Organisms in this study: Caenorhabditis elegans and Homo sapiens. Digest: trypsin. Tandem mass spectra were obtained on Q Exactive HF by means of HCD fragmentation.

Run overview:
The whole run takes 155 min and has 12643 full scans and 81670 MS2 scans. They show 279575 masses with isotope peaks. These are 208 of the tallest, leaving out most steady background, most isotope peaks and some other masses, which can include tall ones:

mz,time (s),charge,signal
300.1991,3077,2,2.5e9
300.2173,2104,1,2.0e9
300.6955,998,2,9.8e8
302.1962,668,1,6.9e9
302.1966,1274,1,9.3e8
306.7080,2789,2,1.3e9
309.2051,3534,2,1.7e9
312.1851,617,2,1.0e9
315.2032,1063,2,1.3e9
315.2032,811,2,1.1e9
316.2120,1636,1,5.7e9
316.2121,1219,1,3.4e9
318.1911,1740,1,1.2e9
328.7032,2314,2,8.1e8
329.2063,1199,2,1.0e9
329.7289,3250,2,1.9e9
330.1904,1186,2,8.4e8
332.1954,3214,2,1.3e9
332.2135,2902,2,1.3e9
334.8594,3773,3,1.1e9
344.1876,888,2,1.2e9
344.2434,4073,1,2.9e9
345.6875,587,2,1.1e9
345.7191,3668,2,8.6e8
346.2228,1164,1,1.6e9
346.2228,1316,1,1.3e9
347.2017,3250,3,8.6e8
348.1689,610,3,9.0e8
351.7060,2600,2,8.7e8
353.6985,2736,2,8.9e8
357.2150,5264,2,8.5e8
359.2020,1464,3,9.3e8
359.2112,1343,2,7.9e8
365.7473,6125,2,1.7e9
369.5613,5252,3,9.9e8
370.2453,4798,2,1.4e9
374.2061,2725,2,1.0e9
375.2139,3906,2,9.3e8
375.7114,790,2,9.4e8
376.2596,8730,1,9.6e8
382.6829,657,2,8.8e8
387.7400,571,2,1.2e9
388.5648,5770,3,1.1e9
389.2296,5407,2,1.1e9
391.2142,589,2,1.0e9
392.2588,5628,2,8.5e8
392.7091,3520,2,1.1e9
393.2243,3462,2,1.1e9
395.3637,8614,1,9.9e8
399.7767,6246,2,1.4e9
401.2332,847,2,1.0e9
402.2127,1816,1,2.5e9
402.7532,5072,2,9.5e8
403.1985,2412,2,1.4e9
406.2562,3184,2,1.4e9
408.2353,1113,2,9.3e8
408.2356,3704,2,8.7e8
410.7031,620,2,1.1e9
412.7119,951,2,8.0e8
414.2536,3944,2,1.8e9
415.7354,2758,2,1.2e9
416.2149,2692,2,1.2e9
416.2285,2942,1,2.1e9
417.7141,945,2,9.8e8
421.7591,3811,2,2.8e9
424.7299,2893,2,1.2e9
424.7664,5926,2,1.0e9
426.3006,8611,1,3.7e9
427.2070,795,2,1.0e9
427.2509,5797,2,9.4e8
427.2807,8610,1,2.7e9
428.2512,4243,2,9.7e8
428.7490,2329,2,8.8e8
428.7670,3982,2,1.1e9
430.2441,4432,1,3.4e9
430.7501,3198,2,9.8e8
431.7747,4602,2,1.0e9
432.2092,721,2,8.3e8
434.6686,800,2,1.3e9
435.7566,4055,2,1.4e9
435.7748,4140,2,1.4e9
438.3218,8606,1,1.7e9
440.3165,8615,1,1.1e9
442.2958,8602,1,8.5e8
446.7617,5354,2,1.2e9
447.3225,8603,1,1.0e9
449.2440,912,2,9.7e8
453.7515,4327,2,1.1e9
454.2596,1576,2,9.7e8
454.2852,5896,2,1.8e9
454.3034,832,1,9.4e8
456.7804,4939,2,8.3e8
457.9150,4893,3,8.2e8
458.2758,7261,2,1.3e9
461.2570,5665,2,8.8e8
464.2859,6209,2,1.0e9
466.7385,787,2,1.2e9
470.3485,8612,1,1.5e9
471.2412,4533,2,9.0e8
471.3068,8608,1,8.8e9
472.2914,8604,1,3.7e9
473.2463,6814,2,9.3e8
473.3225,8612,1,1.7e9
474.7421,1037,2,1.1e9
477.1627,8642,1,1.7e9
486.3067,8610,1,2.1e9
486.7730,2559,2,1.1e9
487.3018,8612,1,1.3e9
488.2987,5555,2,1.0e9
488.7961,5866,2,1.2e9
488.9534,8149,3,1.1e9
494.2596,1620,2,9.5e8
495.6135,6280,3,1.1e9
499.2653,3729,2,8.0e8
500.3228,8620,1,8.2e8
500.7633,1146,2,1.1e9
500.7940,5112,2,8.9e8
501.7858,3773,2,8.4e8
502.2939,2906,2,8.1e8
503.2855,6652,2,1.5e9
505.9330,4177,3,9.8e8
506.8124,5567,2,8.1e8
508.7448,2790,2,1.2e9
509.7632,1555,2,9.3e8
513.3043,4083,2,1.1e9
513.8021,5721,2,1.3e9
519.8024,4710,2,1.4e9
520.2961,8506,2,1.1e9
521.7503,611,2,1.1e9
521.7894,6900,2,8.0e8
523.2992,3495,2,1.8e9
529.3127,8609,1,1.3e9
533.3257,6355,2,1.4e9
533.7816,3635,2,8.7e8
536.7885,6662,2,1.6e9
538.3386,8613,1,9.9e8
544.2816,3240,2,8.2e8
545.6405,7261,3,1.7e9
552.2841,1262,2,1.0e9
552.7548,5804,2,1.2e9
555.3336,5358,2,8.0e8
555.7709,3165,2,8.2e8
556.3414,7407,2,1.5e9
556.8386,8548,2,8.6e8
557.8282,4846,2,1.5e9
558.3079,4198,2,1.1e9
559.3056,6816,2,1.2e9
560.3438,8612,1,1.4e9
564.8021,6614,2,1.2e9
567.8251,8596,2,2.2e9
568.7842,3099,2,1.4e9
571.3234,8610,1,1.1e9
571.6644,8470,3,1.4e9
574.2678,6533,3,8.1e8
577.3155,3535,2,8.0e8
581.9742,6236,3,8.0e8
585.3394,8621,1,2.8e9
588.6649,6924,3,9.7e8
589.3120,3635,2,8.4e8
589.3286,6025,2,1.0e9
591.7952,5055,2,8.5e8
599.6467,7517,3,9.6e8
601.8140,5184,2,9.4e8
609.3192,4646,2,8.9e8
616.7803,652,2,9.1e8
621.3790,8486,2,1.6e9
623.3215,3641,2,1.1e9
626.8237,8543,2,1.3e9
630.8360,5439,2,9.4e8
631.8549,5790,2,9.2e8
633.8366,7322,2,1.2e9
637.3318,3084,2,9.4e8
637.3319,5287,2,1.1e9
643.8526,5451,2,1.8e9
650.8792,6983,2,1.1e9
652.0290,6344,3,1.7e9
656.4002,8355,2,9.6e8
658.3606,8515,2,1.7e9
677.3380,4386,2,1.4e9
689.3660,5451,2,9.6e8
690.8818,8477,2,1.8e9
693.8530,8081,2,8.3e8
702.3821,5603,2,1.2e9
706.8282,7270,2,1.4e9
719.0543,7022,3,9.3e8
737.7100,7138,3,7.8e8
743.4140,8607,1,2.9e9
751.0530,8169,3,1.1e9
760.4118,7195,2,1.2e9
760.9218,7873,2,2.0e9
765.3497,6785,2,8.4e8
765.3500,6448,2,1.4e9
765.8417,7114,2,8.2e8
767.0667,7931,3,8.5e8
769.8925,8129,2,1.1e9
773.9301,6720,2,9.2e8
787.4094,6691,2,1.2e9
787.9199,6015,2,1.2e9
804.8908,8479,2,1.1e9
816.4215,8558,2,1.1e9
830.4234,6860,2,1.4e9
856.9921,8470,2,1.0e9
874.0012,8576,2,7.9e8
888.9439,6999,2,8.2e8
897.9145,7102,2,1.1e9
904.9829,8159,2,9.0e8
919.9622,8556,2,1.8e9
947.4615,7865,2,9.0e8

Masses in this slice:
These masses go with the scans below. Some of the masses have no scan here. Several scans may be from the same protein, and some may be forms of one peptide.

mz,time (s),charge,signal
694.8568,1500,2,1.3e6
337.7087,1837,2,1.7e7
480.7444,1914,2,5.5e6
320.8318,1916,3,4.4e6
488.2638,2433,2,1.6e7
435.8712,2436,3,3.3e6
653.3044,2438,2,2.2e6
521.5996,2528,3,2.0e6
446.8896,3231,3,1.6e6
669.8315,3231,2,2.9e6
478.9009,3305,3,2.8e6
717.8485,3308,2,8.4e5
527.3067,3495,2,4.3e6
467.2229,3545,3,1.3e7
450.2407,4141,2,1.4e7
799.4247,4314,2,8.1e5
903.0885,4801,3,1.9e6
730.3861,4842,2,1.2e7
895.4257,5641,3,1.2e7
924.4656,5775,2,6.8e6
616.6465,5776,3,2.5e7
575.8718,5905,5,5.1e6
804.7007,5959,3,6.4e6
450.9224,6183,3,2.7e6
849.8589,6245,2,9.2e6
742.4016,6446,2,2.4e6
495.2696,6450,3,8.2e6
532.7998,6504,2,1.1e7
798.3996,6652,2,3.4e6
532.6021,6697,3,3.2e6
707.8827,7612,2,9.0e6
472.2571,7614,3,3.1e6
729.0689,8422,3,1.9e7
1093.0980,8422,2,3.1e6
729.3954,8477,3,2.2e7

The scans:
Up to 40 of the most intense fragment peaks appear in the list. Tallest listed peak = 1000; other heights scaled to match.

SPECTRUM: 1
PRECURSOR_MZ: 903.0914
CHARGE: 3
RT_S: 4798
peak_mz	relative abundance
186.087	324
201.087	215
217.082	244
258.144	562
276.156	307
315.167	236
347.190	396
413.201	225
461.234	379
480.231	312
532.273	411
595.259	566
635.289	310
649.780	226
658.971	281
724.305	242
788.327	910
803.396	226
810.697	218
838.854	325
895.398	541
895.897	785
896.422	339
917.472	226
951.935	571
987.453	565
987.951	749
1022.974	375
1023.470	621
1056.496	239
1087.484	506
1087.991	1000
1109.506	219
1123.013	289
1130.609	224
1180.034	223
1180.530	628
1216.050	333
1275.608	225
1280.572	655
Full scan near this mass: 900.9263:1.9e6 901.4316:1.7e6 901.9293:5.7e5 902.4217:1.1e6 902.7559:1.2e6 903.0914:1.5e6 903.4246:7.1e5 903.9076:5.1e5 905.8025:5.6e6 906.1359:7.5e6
Sequence: HRADDENRSSEYDTLLAAEANAEK isolated at M+2, probability 99%
Source protein: Staphylococcal nuclease domain-containing protein 1 (tsn-1, Q19328)
Ion assignments: 186.087 [int AN], 201.087 [int AE], 217.082 [int SE], 258.144 [y2-H2O], 276.156 [y2], 347.190 [y3], 461.234 [y4], 480.231 [b4], 532.273 [y5], 595.259 [b5], 724.305 [b6], 788.327 [b13^2], 803.396 [y8], 838.854 [b14^2], 895.398 [b15^2], 895.897 [b15^2 isotope], 896.422 [parent-H2O^3], 951.935 [b16^2], 987.453 [b17^2], 987.951 [b17^2 isotope], 1022.974 [b18^2], 1023.470 [b18^2 isotope], 1087.484 [b19^2], 1087.991 [b19^2 isotope], 1123.013 [b20^2], 1130.609 [y11], 1180.034 [b21^2], 1180.530 [b21^2 isotope]

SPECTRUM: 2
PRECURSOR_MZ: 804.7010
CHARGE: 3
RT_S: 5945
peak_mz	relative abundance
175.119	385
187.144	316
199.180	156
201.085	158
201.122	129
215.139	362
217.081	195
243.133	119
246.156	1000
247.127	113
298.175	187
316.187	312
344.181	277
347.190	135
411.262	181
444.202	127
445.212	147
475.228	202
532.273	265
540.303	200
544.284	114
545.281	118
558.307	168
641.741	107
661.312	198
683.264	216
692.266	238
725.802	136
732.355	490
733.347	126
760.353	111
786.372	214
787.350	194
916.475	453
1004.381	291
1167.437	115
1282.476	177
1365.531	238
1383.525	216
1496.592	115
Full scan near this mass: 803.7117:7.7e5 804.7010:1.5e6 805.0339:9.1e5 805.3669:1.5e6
Sequence: ADDENRSSEYDTLLAAEANAEK, probability 90%
Source protein: Staphylococcal nuclease domain-containing protein 1 (tsn-1, Q19328)
Ion assignments: 187.144 [int TL-CO], 201.085 [int AE], 215.139 [int TL], 217.081 [int SE], 347.190 [y3], 444.202 [y4-NH3], 445.212 [int NRSS], 532.273 [y5], 641.741 [b11^2], 661.312 [y6], 683.264 [b6-H2O], 692.266 [b12^2], 732.355 [y7], 760.353 [y14-H2O^2], 786.372 [y8-NH3], 916.475 [y9], 1004.381 [b9], 1167.437 [b10], 1282.476 [b11], 1365.531 [b12-H2O], 1383.525 [b12], 1496.592 [b13]

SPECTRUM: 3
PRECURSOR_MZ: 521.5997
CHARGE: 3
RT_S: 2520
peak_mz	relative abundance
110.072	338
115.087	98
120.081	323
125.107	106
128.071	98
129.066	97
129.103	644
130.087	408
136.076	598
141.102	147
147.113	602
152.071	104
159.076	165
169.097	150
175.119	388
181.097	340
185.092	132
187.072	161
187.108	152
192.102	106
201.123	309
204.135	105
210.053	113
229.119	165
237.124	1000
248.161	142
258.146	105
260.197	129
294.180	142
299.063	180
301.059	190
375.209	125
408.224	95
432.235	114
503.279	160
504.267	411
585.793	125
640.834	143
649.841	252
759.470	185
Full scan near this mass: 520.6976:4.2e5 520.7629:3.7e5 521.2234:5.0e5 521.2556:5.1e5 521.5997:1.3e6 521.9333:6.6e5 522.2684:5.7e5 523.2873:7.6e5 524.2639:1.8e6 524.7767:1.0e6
Sequence: TYGETDHTLLERK, probability 90%
Source protein: 4-hydroxyphenylpyruvate dioxygenase (hpd-1, Q22633)
Ion assignments: 110.072 [Imm-H], 129.103 [y1-H2O], 130.087 [y1-NH3], 136.076 [Imm-Y], 147.113 [y1], 237.124 [a2], 640.834 [y11-H2O^2], 649.841 [y11^2], 759.470 [y6]

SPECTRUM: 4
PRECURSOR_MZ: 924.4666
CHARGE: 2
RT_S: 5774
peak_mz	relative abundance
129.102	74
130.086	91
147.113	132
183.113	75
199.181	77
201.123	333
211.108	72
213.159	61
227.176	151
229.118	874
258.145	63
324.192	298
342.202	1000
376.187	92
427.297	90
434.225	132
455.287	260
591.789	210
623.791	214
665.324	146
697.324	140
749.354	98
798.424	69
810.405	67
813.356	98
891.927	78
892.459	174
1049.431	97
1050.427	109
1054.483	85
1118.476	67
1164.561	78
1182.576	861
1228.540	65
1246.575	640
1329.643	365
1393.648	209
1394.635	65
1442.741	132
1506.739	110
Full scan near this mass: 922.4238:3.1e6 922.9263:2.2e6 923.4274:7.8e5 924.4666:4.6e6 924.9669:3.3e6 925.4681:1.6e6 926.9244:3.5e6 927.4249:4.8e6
Sequence: EVLLFPAM[Oxidation]RPEDGTEK, probability 90%
Source protein: Lysine--tRNA ligase (kars-1, Q22099)
Ion assignments: 129.102 [y1-H2O], 130.086 [y1-NH3], 147.113 [y1], 199.181 [int LL-CO], 201.123 [a2], 211.108 [b2-H2O], 213.159 [int VL], 227.176 [int LL], 229.118 [b2], 258.145 [y2-H2O], 324.192 [b3-H2O], 342.202 [b3], 434.225 [y4], 455.287 [b4], 591.789 [y11-CH4SO^2], 623.791 [y11^2], 665.324 [y12-CH4SO^2], 697.324 [y12^2], 810.405 [y14^2], 1182.576 [y11-CH4SO], 1246.575 [y11], 1329.643 [y12-CH4SO], 1393.648 [y12], 1506.739 [y13]

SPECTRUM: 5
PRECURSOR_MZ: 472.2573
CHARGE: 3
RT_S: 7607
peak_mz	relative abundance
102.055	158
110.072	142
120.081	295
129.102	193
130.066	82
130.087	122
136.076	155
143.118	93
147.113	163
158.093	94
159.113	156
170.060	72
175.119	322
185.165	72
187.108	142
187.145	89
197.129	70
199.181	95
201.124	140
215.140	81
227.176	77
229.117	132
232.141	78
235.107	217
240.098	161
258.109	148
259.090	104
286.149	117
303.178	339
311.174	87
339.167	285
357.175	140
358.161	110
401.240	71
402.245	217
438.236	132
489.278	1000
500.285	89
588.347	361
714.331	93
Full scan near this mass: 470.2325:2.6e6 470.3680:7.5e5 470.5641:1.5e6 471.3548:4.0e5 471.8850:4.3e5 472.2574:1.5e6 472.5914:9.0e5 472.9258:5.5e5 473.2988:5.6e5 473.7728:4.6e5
Sequence: EQVVEEIVSVAGR, probability 99%
Source protein: Lysine--tRNA ligase (kars-1, Q22099)
Ion assignments: 102.055 [a1], 158.093 [y1-NH3], 159.113 [int VS-CO], 175.119 [y1], 187.108 [int VS], 201.124 [int VE-CO], 229.117 [int VE], 232.141 [y2], 240.098 [b2-H2O], 258.109 [b2], 259.090 [int EE], 286.149 [y3-NH3], 303.178 [y3], 339.167 [b3-H2O], 357.175 [b3], 358.161 [int VEE], 402.245 [y4], 438.236 [b4-H2O], 489.278 [y5], 588.347 [y6], 714.331 [b6]

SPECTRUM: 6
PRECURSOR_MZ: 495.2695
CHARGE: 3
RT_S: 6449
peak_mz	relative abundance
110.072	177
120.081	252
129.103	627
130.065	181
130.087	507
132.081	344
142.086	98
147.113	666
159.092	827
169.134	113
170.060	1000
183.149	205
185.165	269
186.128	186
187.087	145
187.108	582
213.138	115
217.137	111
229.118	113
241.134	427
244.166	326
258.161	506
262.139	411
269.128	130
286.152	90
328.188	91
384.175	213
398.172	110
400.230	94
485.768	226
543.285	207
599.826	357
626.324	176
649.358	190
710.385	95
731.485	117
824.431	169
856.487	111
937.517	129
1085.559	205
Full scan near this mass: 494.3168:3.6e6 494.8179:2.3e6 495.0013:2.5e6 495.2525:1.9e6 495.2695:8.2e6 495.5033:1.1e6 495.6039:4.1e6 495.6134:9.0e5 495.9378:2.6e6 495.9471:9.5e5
Sequence: WVIDNPRELVDK, probability 99%
Source protein: Staphylococcal nuclease domain-containing protein 1 (tsn-1, Q19328)
Ion assignments: 129.103 [y1-H2O], 130.087 [y1-NH3], 147.113 [y1], 159.092 [Imm-W], 258.161 [a2], 262.139 [y2], 286.152 [b2], 328.188 [int VID], 485.768 [y8^2], 543.285 [y9^2], 599.826 [y10^2], 649.358 [y11^2], 710.385 [int PRELVD], 856.487 [y7], 1085.559 [y9]

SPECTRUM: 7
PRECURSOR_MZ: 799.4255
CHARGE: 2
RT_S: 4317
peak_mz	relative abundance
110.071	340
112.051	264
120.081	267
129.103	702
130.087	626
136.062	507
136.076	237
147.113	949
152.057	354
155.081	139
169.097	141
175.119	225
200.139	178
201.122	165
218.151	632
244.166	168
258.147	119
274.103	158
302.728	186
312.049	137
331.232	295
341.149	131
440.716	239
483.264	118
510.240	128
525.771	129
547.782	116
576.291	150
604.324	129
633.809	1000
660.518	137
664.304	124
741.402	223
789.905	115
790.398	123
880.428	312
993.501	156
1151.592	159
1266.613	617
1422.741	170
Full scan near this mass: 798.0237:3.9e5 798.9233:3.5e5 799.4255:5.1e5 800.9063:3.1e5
Sequence: DTHRIQEITGDLAK isolated at M+1, probability 99%
Source protein: Staphylococcal nuclease domain-containing protein 1 (tsn-1, Q19328)
Ion assignments: 110.071 [Imm-H], 129.103 [y1-H2O], 130.087 [y1-NH3], 147.113 [y1], 200.139 [y2-H2O], 201.122 [y2-NH3], 218.151 [y2], 274.103 [int TGD], 331.232 [y3], 440.716 [b7^2], 510.240 [b4], 547.782 [b9^2], 576.291 [b10^2], 604.324 [y6], 633.809 [b11^2], 741.402 [y13^2], 789.905 [parent-H2O^2], 790.398 [parent-NH3^2], 880.428 [b7], 993.501 [b8], 1151.592 [b10], 1266.613 [b11]

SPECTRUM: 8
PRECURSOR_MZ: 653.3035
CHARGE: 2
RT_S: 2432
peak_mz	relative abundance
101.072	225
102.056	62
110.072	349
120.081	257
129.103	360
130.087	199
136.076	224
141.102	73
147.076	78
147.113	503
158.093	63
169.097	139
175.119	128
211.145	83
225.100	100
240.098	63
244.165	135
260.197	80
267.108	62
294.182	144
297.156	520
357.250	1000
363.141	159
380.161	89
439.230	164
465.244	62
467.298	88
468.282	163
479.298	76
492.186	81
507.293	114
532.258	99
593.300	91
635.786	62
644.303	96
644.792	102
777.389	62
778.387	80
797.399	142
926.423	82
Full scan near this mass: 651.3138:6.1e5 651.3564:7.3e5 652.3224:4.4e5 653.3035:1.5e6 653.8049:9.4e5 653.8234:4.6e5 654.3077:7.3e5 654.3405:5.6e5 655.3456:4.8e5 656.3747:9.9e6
Sequence: QNHEGFGAGNFK, probability 99%
Source protein: 4-hydroxyphenylpyruvate dioxygenase (hpd-1, Q22633)
Ion assignments: 101.072 [a1], 102.056 [Imm-E], 110.072 [Imm-H], 120.081 [Imm-F], 129.103 [y1-H2O], 130.087 [y1-NH3], 147.113 [y1], 225.100 [b2-H2O], 267.108 [int HE], 294.182 [y2], 297.156 [y6^2], 363.141 [b3-NH3], 380.161 [b3], 465.244 [y4], 492.186 [b4-NH3], 532.258 [y10^2], 593.300 [y6], 644.303 [parent-H2O^2], 644.792 [parent-NH3^2], 797.399 [y8], 926.423 [y9]

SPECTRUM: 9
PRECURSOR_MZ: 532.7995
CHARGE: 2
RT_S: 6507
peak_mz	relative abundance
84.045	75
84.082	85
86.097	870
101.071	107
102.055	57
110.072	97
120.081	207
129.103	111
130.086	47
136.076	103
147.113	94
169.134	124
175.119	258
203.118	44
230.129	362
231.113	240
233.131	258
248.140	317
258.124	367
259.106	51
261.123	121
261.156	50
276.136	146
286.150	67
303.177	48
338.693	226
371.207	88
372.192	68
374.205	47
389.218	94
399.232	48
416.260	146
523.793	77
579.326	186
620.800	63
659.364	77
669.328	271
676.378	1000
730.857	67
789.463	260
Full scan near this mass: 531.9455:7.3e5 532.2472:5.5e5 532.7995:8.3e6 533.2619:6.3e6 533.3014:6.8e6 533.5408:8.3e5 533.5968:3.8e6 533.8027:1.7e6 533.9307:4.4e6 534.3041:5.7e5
Sequence: QFLPYLQR, probability 99%
Source protein: Staphylococcal nuclease domain-containing protein 1 (tsn-1, Q19328)
Ion assignments: 84.045 [Imm-Q-NH3], 86.097 [Imm-L/I], 101.071 [a1], 120.081 [Imm-F], 136.076 [Imm-Y], 175.119 [y1], 233.131 [int PY-CO], 248.140 [a2], 258.124 [b2-H2O], 259.106 [b2-NH3], 261.123 [int PY], 276.136 [b2], 286.150 [y2-NH3], 303.177 [y2], 338.693 [y5^2], 371.207 [b3-H2O], 372.192 [b3-NH3], 374.205 [int LPY], 389.218 [b3], 399.232 [y3-NH3], 416.260 [y3], 523.793 [parent-H2O^2], 579.326 [y4], 676.378 [y5], 789.463 [y6]

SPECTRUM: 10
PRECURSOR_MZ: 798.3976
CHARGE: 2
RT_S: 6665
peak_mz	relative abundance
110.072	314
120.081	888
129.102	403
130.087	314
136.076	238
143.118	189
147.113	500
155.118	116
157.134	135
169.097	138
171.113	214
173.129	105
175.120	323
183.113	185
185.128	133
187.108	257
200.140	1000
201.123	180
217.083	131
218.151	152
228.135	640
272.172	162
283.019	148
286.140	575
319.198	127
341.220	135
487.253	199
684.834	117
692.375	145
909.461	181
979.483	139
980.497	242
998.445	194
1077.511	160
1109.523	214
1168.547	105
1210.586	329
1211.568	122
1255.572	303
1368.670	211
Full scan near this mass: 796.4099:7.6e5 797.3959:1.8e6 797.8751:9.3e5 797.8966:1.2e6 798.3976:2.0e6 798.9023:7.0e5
Sequence: NILSAVGVDADAETAK and a sodium ion in place of a proton (+21.982 Da), position not fixed by the fragments, probability 90%
Source protein: Large ribosomal subunit protein P2 (rplp-2.2, Q9U1X9)
Ion assignments: 129.102 [y1-H2O], 130.087 [y1-NH3], 147.113 [y1], 200.140 [a2], 201.123 [y2-NH3], 218.151 [y2], 228.135 [b2], 286.140 [int VDA], 319.198 [y3], 341.220 [b3], 684.834 [y14^2], 998.445 [y10], 1077.511 [b11], 1168.547 [y12], 1255.572 [y13], 1368.670 [y14]

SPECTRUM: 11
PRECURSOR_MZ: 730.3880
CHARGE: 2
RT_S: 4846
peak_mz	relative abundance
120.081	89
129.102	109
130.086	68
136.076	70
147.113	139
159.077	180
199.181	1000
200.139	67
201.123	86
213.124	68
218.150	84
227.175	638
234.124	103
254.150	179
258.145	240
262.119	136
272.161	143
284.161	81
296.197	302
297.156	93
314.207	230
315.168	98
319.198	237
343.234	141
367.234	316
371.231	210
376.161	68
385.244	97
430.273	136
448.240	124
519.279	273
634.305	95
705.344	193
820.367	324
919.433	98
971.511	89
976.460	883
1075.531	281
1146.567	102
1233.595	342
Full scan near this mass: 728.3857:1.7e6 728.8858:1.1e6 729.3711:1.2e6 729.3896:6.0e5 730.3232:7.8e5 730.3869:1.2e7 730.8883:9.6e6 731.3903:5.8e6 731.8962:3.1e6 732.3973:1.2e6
Compared with scan 10, this peptide measures about 136.02 Da lighter. The peaks in common include that scan's y1, y2 and y3.
Sequence: ILSAVGVDADAETAK, probability 99%
Source protein: Large ribosomal subunit protein P2 (rplp-2.2, Q9U1X9)
Ion assignments: 129.102 [y1-H2O], 130.086 [y1-NH3], 147.113 [y1], 159.077 [int SA], 199.181 [a2], 200.139 [y2-H2O], 201.123 [y2-NH3], 218.150 [y2], 227.175 [b2], 254.150 [int LSA-H2O], 258.145 [int SAV], 272.161 [int LSA], 296.197 [b3-H2O], 314.207 [b3], 315.168 [int SAVG], 319.198 [y3], 367.234 [b4-H2O], 371.231 [int LSAV], 385.244 [b4], 448.240 [y4], 519.279 [y5], 634.305 [y6], 705.344 [y7], 820.367 [y8], 919.433 [y9], 976.460 [y10], 1075.531 [y11], 1146.567 [y12], 1233.595 [y13]

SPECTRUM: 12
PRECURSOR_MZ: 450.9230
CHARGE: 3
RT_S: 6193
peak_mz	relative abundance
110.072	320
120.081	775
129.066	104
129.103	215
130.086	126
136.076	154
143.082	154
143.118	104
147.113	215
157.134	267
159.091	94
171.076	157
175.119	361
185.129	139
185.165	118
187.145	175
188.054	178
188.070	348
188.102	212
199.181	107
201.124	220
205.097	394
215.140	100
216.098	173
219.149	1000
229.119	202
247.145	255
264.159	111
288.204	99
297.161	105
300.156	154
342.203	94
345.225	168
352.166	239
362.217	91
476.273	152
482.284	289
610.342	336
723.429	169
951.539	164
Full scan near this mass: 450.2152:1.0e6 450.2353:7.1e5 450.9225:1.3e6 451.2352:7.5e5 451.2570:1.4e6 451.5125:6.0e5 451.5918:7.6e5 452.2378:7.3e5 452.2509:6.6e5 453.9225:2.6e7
Sequence: NTAIDLIQHGIR, probability 99%
Source protein: DeHydrogenases, Short chain (CELE_D1054.8, Q18946)
Ion assignments: 110.072 [Imm-H], 175.119 [y1], 188.102 [a2], 216.098 [b2], 288.204 [y2], 297.161 [y5-NH3^2], 300.156 [int AID], 342.203 [int IDL], 345.225 [y3], 362.217 [y6^2], 476.273 [y8^2], 482.284 [y4], 610.342 [y5], 723.429 [y6], 951.539 [y8]

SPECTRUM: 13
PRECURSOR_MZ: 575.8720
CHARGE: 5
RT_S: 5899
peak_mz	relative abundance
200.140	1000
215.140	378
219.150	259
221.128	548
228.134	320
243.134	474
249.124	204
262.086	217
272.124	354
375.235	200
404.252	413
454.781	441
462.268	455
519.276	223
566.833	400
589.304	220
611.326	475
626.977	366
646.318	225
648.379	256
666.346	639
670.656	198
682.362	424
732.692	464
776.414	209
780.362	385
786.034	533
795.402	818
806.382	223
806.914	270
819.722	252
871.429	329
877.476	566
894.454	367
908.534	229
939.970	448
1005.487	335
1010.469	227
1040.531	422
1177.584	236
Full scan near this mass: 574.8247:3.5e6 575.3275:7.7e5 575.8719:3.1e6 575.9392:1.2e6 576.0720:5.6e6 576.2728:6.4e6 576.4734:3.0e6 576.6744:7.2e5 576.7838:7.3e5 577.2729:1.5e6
Sequence: GDVFTC[Carbamidomethyl]SVMHEALHNHYTQK[Carboxymethyl]SISR, probability 75%
Ion assignments: 221.128 [int FT-CO], 249.124 [int FT], 262.086 [int TC[Carbamidomethyl]], 272.124 [b3], 375.235 [y3], 462.268 [y4], 589.304 [y9^2], 626.977 [y15^3], 646.318 [y10^2], 648.379 [y5], 670.656 [y16^3], 732.692 [y18^3], 776.414 [y6], 786.034 [y19^3], 806.914 [y13^2], 819.722 [y20^3], 871.429 [y14^2], 877.476 [y7], 939.970 [y15^2], 1005.487 [y16^2], 1040.531 [y8], 1177.584 [y9]

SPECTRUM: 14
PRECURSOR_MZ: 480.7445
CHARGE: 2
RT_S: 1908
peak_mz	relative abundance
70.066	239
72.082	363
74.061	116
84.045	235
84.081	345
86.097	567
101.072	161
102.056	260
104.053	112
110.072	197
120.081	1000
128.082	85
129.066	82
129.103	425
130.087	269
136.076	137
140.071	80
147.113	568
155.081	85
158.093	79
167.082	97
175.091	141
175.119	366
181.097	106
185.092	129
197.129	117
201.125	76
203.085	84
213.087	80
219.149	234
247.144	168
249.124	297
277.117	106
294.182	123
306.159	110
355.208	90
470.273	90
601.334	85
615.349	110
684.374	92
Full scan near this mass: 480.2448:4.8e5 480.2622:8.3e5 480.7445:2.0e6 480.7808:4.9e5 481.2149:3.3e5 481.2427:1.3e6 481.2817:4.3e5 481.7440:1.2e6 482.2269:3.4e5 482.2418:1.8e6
Sequence: FEVDHSVK, probability 85%
Source protein: Amiloride-sensitive sodium channel (del-6, Q8MPW0)
Ion assignments: 72.082 [Imm-V], 84.045 [Imm-E-H2O], 84.081 [Imm-K-NH3], 102.056 [Imm-E], 110.072 [Imm-H], 120.081 [Imm-F], 129.103 [y1-H2O], 130.087 [y1-NH3], 147.113 [y1], 249.124 [a2], 277.117 [b2], 470.273 [y4], 684.374 [y6]

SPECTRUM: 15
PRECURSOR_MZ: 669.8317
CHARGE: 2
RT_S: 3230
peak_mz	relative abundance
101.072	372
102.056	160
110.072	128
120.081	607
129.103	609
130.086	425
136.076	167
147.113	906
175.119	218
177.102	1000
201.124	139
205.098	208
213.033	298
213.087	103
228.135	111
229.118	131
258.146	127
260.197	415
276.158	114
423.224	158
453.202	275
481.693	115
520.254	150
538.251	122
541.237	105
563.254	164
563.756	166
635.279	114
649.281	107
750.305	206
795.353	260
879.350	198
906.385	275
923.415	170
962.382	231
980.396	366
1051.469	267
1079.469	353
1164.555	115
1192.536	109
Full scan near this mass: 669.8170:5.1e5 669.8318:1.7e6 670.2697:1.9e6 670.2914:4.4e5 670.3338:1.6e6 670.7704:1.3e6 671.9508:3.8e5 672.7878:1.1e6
Sequence: RTFDDDETVIK, probability 99%
Source protein: Amiloride-sensitive sodium channel (del-6, Q8MPW0)
Ion assignments: 102.056 [Imm-E], 120.081 [Imm-F], 129.103 [y1-H2O], 130.086 [y1-NH3], 147.113 [y1], 201.124 [int TV], 260.197 [y2], 481.693 [b8-H2O^2], 520.254 [b4], 635.279 [b5], 750.305 [b6], 879.350 [b7], 962.382 [b8-H2O], 980.396 [b8], 1051.469 [a9], 1079.469 [b9]

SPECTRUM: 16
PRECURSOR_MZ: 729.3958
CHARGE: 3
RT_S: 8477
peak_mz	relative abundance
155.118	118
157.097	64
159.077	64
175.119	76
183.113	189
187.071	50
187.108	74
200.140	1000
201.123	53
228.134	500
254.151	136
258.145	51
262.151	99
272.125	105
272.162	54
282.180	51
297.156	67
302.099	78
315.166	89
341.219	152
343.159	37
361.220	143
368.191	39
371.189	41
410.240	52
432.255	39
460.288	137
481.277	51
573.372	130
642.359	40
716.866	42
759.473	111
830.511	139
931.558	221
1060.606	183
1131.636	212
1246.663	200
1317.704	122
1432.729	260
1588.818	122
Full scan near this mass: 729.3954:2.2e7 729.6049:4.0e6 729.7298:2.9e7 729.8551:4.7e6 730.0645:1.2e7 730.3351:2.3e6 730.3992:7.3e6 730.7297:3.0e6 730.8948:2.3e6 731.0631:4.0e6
Compared with scan 10, the neutral mass is about 590.38 Da heavier. Shared peaks include that scan's b2 and b3. Shifted by that mass: that scan's y10 to 1588.818 (y15 here).
Sequence: NILSAVGVDADAETAK[Carboxymethyl]LVVSR, probability 75%
Source protein: Large ribosomal subunit protein P2 (rplp-2.2, Q9U1X9), if the peptide is right
Ion assignments: 157.097 [int VG], 159.077 [int SA], 175.119 [y1], 183.113 [int LS-H2O], 187.071 [int DA], 187.108 [int VS], 200.140 [a2], 201.123 [int LS], 228.134 [b2], 254.151 [int LSA-H2O], 258.145 [int AK[Carboxymethyl]], 262.151 [y2], 272.125 [int GVD], 272.162 [int LSA], 302.099 [int DAD], 315.166 [int SAVG], 341.219 [b3], 343.159 [int GVDA], 361.220 [y3], 410.240 [b4-H2O], 460.288 [y4], 481.277 [b5-H2O], 573.372 [y5], 716.866 [y13^2], 759.473 [y6], 830.511 [y7], 931.558 [y8], 1060.606 [y9], 1131.636 [y10], 1246.663 [y11], 1317.704 [y12], 1432.729 [y13], 1588.818 [y15]

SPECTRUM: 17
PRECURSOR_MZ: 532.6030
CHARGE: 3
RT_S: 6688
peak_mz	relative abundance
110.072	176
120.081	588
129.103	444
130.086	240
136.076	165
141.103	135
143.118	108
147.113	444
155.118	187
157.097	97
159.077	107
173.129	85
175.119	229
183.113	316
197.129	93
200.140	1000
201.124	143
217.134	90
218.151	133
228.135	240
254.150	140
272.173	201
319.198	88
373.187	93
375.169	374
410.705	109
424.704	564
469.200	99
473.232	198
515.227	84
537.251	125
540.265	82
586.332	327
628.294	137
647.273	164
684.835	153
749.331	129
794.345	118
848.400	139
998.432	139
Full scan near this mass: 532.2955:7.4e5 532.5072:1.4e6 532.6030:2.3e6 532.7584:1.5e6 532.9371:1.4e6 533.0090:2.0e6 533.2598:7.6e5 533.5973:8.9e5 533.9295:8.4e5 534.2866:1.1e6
Sequence: NILSAVGVDADAETAK with a sodium ion in place of a proton (+21.982 Da); the site is not settled, probability 40%
Source protein: Large ribosomal subunit protein P2 (rplp-2.2, Q9U1X9), if the peptide is right
Ion assignments: 129.103 [y1-H2O], 130.086 [y1-NH3], 147.113 [y1], 200.140 [a2], 201.124 [y2-NH3], 218.151 [y2], 228.135 [b2], 319.198 [y3], 628.294 [y13^2], 684.835 [y14^2], 998.432 [y10]

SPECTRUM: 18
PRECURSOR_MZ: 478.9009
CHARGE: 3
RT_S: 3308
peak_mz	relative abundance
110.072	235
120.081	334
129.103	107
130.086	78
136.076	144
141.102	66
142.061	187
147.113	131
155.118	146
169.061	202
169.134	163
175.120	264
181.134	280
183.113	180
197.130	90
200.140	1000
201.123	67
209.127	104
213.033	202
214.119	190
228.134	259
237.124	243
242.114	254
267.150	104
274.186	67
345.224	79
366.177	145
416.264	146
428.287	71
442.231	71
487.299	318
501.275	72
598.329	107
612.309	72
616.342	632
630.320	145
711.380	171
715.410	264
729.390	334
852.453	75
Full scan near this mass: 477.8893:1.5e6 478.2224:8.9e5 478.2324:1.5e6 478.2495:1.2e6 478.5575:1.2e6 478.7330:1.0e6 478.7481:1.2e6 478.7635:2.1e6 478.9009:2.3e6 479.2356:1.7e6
Sequence: TYGETDHTLLER, probability 90%
Source protein: 4-hydroxyphenylpyruvate dioxygenase (hpd-1, Q22633)
Ion assignments: 110.072 [Imm-H], 136.076 [Imm-Y], 175.120 [y1], 209.127 [y3^2], 237.124 [a2], 442.231 [y7^2]

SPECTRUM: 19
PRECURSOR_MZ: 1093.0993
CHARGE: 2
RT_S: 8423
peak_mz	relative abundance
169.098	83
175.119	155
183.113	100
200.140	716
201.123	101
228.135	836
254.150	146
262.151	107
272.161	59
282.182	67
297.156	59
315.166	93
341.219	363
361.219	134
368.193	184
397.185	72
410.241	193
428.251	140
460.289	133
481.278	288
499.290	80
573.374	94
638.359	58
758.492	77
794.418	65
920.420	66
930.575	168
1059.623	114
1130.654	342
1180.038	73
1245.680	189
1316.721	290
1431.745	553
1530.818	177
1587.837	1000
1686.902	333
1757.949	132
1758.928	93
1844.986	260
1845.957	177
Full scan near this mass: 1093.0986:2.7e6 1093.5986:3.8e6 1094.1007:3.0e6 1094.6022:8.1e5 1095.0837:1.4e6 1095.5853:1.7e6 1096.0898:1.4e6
Relative to scan 10, the neutral mass is about 589.40 Da heavier. The peaks in common include scan 10's b2 and b3. Moved by the same mass: scan 10's y10 to 1587.837 (y15 here), y12 to 1757.949 (y17 here), y13 to 1844.986 (y18 here).
Sequence: NILSAVGVDADAETAK[Carbamidomethyl]LVVSR, probability 90%
Source protein: Large ribosomal subunit protein P2 (rplp-2.2, Q9U1X9)
Ion assignments: 175.119 [y1], 183.113 [int LS-H2O], 200.140 [a2], 201.123 [int LS], 228.135 [b2], 254.150 [int LSA-H2O], 262.151 [y2], 272.161 [int LSA], 315.166 [int SAVG], 341.219 [b3], 361.219 [y3], 410.241 [b4-H2O], 428.251 [b4], 460.289 [y4], 481.278 [b5-H2O], 499.290 [b5], 573.374 [y5], 638.359 [b7-NH3], 758.492 [y6], 794.418 [y15^2], 930.575 [y8], 1059.623 [y9], 1130.654 [y10], 1245.680 [y11], 1316.721 [y12], 1431.745 [y13], 1530.818 [y14], 1587.837 [y15], 1686.902 [y16], 1757.949 [y17], 1844.986 [y18]

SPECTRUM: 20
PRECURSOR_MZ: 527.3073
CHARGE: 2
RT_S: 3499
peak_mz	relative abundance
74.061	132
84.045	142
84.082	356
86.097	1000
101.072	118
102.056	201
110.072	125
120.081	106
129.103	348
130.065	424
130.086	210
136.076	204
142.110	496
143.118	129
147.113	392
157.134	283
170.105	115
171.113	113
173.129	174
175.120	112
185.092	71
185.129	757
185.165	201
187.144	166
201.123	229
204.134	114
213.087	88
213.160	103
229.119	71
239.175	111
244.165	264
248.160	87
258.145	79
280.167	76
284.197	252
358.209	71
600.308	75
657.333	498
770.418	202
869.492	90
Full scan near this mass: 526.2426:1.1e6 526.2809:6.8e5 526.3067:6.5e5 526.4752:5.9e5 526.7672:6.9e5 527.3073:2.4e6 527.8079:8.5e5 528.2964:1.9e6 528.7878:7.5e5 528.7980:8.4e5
Sequence: LAVLGGNANPK, probability 99%
Source protein: Large ribosomal subunit protein P2 (rplp-2.2, Q9U1X9)
Ion assignments: 84.082 [Imm-K-NH3], 86.097 [Imm-L/I], 129.103 [y1-H2O], 130.086 [y1-NH3], 143.118 [int AV-CO], 147.113 [y1], 157.134 [a2], 171.113 [int AV], 185.129 [b2], 185.165 [int VL-CO], 213.160 [int VL], 244.165 [y2], 284.197 [b3], 358.209 [y3], 600.308 [y6], 657.333 [y7], 770.418 [y8], 869.492 [y9]

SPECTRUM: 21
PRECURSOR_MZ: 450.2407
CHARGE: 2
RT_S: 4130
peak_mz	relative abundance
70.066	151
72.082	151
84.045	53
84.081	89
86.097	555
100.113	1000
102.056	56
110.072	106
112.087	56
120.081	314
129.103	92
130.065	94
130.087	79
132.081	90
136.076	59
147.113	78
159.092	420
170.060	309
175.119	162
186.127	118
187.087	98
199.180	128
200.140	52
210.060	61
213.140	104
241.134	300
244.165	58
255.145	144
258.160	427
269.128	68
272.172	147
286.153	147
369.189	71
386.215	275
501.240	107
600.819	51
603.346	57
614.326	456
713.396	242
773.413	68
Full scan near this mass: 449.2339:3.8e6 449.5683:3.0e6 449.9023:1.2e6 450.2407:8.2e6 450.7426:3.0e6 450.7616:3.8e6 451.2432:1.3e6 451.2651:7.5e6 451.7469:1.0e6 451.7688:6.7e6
Relative to scan 6, the neutral mass is about 584.32 Da lighter. Shared peaks include that scan's b2. Moved by the same mass: that scan's y7 to 272.172 (y2 here), y9 to 501.240 (y4 here).
Sequence: WVIDNPR, probability 99%
Source protein: Staphylococcal nuclease domain-containing protein 1 (tsn-1, Q19328)
Ion assignments: 70.066 [Imm-P], 72.082 [Imm-V], 86.097 [Imm-L/I], 112.087 [Imm-R-NH3], 159.092 [Imm-W], 175.119 [y1], 255.145 [y2-NH3], 258.160 [a2], 272.172 [y2], 286.153 [b2], 369.189 [y3-NH3], 386.215 [y3], 501.240 [y4], 614.326 [y5], 713.396 [y6]

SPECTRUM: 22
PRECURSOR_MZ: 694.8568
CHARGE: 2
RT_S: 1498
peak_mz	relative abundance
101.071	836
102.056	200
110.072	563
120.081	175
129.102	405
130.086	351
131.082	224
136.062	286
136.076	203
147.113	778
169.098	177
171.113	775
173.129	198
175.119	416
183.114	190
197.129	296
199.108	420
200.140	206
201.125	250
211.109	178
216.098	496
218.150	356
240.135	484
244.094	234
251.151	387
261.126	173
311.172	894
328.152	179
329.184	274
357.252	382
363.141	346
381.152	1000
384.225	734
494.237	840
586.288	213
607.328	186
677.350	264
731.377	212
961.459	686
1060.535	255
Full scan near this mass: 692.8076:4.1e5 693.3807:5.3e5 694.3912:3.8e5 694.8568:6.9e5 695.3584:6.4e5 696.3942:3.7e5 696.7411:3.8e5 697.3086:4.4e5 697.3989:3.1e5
Sequence: ISQVTEQQQEAK, probability 99%
Source protein: PSP proline-rich domain-containing protein (CELE_Y34D9A.7, Q9N457)
Ion assignments: 101.071 [Imm-Q], 102.056 [Imm-E], 129.102 [y1-H2O], 130.086 [y1-NH3], 147.113 [y1], 173.129 [a2], 183.114 [b2-H2O], 200.140 [y2-H2O], 201.125 [b2], 218.150 [y2], 311.172 [b3-H2O], 329.184 [b3], 586.288 [y5-NH3], 731.377 [y6], 961.459 [y8], 1060.535 [y9]

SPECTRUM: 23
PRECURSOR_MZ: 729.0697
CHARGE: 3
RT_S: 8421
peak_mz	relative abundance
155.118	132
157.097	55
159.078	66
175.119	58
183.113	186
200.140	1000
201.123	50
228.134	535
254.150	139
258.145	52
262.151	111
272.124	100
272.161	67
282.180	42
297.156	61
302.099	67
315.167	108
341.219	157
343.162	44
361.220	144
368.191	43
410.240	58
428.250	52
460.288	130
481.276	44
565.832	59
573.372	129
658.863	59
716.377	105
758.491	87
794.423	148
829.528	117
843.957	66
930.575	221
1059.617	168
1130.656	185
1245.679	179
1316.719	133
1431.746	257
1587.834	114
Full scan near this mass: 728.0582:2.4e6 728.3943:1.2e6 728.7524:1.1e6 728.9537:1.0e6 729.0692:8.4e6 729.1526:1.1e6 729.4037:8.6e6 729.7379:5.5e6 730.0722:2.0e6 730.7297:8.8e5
Same neutral mass as scan 19, at another charge and at about the same time. The peaks in common include that scan's y8, y9, y10, y11, y12, y13, y15 and y15^2.
Sequence: NILSAVGVDADAETAK[Carbamidomethyl]LVVSR, probability 90%
Source protein: Large ribosomal subunit protein P2 (rplp-2.2, Q9U1X9)
Ion assignments: 157.097 [int VG], 159.078 [int SA], 175.119 [y1], 183.113 [int LS-H2O], 200.140 [a2], 201.123 [int LS], 228.134 [b2], 254.150 [int LSA-H2O], 258.145 [int SAV], 262.151 [y2], 272.124 [int GVD], 272.161 [int LSA], 302.099 [int DAD], 315.167 [int SAVG], 341.219 [b3], 343.162 [int GVDA], 361.220 [y3], 410.240 [b4-H2O], 428.250 [b4], 460.288 [y4], 481.276 [b5-H2O], 565.832 [y10^2], 573.372 [y5], 658.863 [y12^2], 716.377 [y13^2], 758.491 [y6], 794.423 [y15^2], 829.528 [y7], 843.957 [y16^2], 930.575 [y8], 1059.617 [y9], 1130.656 [y10], 1245.679 [y11], 1316.719 [y12], 1431.746 [y13], 1587.834 [y15]

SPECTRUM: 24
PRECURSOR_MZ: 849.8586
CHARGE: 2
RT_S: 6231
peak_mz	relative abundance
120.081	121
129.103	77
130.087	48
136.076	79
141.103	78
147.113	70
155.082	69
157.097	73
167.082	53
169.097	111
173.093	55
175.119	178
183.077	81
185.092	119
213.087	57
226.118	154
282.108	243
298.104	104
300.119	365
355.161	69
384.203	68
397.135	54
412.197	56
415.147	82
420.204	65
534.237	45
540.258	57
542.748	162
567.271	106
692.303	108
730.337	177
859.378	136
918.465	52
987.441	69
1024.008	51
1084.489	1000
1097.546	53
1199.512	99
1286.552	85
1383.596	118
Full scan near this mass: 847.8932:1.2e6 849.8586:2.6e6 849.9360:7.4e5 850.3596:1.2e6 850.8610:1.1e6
Sequence: EADPSDPQEYFNMR, probability 99%
Source protein: Lysine--tRNA ligase (kars-1, Q22099)
Ion assignments: 120.081 [Imm-F], 136.076 [Imm-Y], 157.097 [int PS-CO], 167.082 [int PS-H2O], 173.093 [a2], 175.119 [y1], 183.077 [b2-H2O], 185.092 [int PS], 213.087 [int DP], 226.118 [int PQ], 282.108 [int DPS-H2O], 298.104 [b3-H2O], 300.119 [int DPS], 355.161 [int PQE], 415.147 [int DPSD], 420.204 [y3], 534.237 [y8-NH3^2], 542.748 [y8^2], 567.271 [y4], 692.303 [y11^2], 730.337 [y5], 859.378 [y6], 987.441 [y7], 1084.489 [y8], 1199.512 [y9], 1286.552 [y10], 1383.596 [y11]

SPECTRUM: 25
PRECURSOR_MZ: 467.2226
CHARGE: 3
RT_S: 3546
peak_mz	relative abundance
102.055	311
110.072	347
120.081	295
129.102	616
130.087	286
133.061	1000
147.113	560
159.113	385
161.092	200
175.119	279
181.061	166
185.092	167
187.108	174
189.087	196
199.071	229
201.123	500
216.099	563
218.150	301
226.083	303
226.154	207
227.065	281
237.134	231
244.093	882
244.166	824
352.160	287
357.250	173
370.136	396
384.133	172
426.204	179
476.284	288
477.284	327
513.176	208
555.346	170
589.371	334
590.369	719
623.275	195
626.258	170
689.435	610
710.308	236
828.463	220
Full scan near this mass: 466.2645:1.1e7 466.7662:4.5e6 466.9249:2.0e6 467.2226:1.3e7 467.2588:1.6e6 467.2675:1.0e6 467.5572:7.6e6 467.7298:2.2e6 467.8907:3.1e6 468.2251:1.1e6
Sequence: DQTSVEMHDIPK, probability 90%
Source protein: Amiloride-sensitive sodium channel (del-6, Q8MPW0)
Ion assignments: 102.055 [Imm-E], 110.072 [Imm-H], 129.102 [y1-H2O], 130.087 [y1-NH3], 147.113 [y1], 216.099 [a2], 226.083 [b2-H2O], 226.154 [y2-H2O], 227.065 [b2-NH3], 244.093 [b2], 244.166 [y2], 357.250 [y3], 384.133 [int MHD], 426.204 [y7-H2O^2], 513.176 [int EMHD]

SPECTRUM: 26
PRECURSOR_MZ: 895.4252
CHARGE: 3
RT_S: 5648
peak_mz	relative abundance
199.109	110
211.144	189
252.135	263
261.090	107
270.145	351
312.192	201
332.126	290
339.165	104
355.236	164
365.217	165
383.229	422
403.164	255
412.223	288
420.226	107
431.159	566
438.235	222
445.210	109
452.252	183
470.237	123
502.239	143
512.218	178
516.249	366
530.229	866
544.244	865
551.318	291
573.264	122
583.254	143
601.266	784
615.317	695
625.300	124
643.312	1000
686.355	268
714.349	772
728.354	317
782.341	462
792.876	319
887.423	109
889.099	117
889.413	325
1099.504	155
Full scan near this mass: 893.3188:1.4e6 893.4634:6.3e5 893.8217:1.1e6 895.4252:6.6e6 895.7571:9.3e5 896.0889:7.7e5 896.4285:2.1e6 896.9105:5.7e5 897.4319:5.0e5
Sequence: RPTDSASATPDEPYAWDSREYLR isolated at M+1, probability 60%
Source protein: Staphylococcal nuclease domain-containing protein 1 (tsn-1, Q19328), if the peptide is right
Ion assignments: 412.223 [y6^2], 470.237 [b4], 728.354 [y11^2], 792.876 [y12^2], 887.423 [b9], 889.413 [parent-NH3^3], 1099.504 [b11]

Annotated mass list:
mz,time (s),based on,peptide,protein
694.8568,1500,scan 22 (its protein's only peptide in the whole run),ISQVTEQQQEAK,PSP proline-rich domain-containing protein (Q9N457) (rests on one peptide)
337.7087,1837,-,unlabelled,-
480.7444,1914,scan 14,FEVDHSVK,del-6
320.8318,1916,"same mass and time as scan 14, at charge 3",FEVDHSVK,del-6
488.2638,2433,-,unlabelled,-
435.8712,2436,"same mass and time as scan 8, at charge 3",QNHEGFGAGNFK,hpd-1
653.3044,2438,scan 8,QNHEGFGAGNFK,hpd-1
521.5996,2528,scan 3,TYGETDHTLLERK,hpd-1
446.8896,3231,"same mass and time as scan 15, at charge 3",RTFDDDETVIK,del-6
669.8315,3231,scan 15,RTFDDDETVIK,del-6
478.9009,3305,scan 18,TYGETDHTLLER,hpd-1
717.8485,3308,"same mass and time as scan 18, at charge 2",TYGETDHTLLER,hpd-1
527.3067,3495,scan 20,LAVLGGNANPK,rplp-2.2
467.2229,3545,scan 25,DQTSVEMHDIPK,del-6
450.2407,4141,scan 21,WVIDNPR,tsn-1
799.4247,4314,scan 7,DTHRIQEITGDLAK isolated at M+1,tsn-1
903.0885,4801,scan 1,HRADDENRSSEYDTLLAAEANAEK isolated at M+2,tsn-1
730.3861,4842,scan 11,ILSAVGVDADAETAK,rplp-2.2
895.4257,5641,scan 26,RPTDSASATPDEPYAWDSREYLR isolated at M+1 (uncertain),"tsn-1, if the peptide is right"
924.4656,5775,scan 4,EVLLFPAM[Oxidation]RPEDGTEK,kars-1
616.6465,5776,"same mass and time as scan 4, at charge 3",EVLLFPAM[Oxidation]RPEDGTEK,kars-1
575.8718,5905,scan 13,GDVFTC[Carbamidomethyl]SVMHEALHNHYTQK[Carboxymethyl]SISR (uncertain),-
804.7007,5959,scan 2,ADDENRSSEYDTLLAAEANAEK,tsn-1
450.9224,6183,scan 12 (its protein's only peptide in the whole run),NTAIDLIQHGIR,"DeHydrogenases, Short chain (Q18946) (rests on one peptide)"
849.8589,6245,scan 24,EADPSDPQEYFNMR,kars-1
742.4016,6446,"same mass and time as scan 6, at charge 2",WVIDNPRELVDK,tsn-1
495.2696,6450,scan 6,WVIDNPRELVDK,tsn-1
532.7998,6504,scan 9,QFLPYLQR,tsn-1
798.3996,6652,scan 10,NILSAVGVDADAETAK + a sodium ion in place of a proton (+21.982 Da) (site open),rplp-2.2
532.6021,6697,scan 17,NILSAVGVDADAETAK with a sodium ion in place of a proton (+21.982 Da) (unlocalised) (only a guess),"rplp-2.2, if the peptide is right"
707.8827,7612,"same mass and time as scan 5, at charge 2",EQVVEEIVSVAGR,kars-1
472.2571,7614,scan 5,EQVVEEIVSVAGR,kars-1
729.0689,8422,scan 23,NILSAVGVDADAETAK[Carbamidomethyl]LVVSR,rplp-2.2
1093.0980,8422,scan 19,NILSAVGVDADAETAK[Carbamidomethyl]LVVSR,rplp-2.2
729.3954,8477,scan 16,NILSAVGVDADAETAK[Carboxymethyl]LVVSR (uncertain),"rplp-2.2, if the peptide is right"

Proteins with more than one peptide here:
- Scans 1, 2, 6, 7, 9 and 21: 6 peptides of Staphylococcal nuclease domain-containing protein 1 (tsn-1, Q19328). These scans cover residues 178-189, 461-484, 499-512 and 515-522 of its 914 residues. Scan 26 may belong here too.
- Scans 3, 8 and 18: 3 peptides of 4-hydroxyphenylpyruvate dioxygenase (hpd-1, Q22633). These scans cover residues 137-149 and 355-366 of its 393 residues.
- Scans 4, 5 and 24: 3 peptides of Lysine--tRNA ligase (kars-1, Q22099). These scans cover residues 47-60, 98-110 and 546-561 of its 572 residues.
- Scans 10, 11, 19, 20 and 23: 4 peptides of Large ribosomal subunit protein P2 (rplp-2.2, Q9U1X9). These scans cover residues 9-19 and 25-45 of its 110 residues. Scans 16 and 17 may belong here too.
- Scans 14, 15 and 25: 3 peptides of Amiloride-sensitive sodium channel (del-6, Q8MPW0). These scans cover residues 7-18, 218-228 and 418-425 of its 577 residues.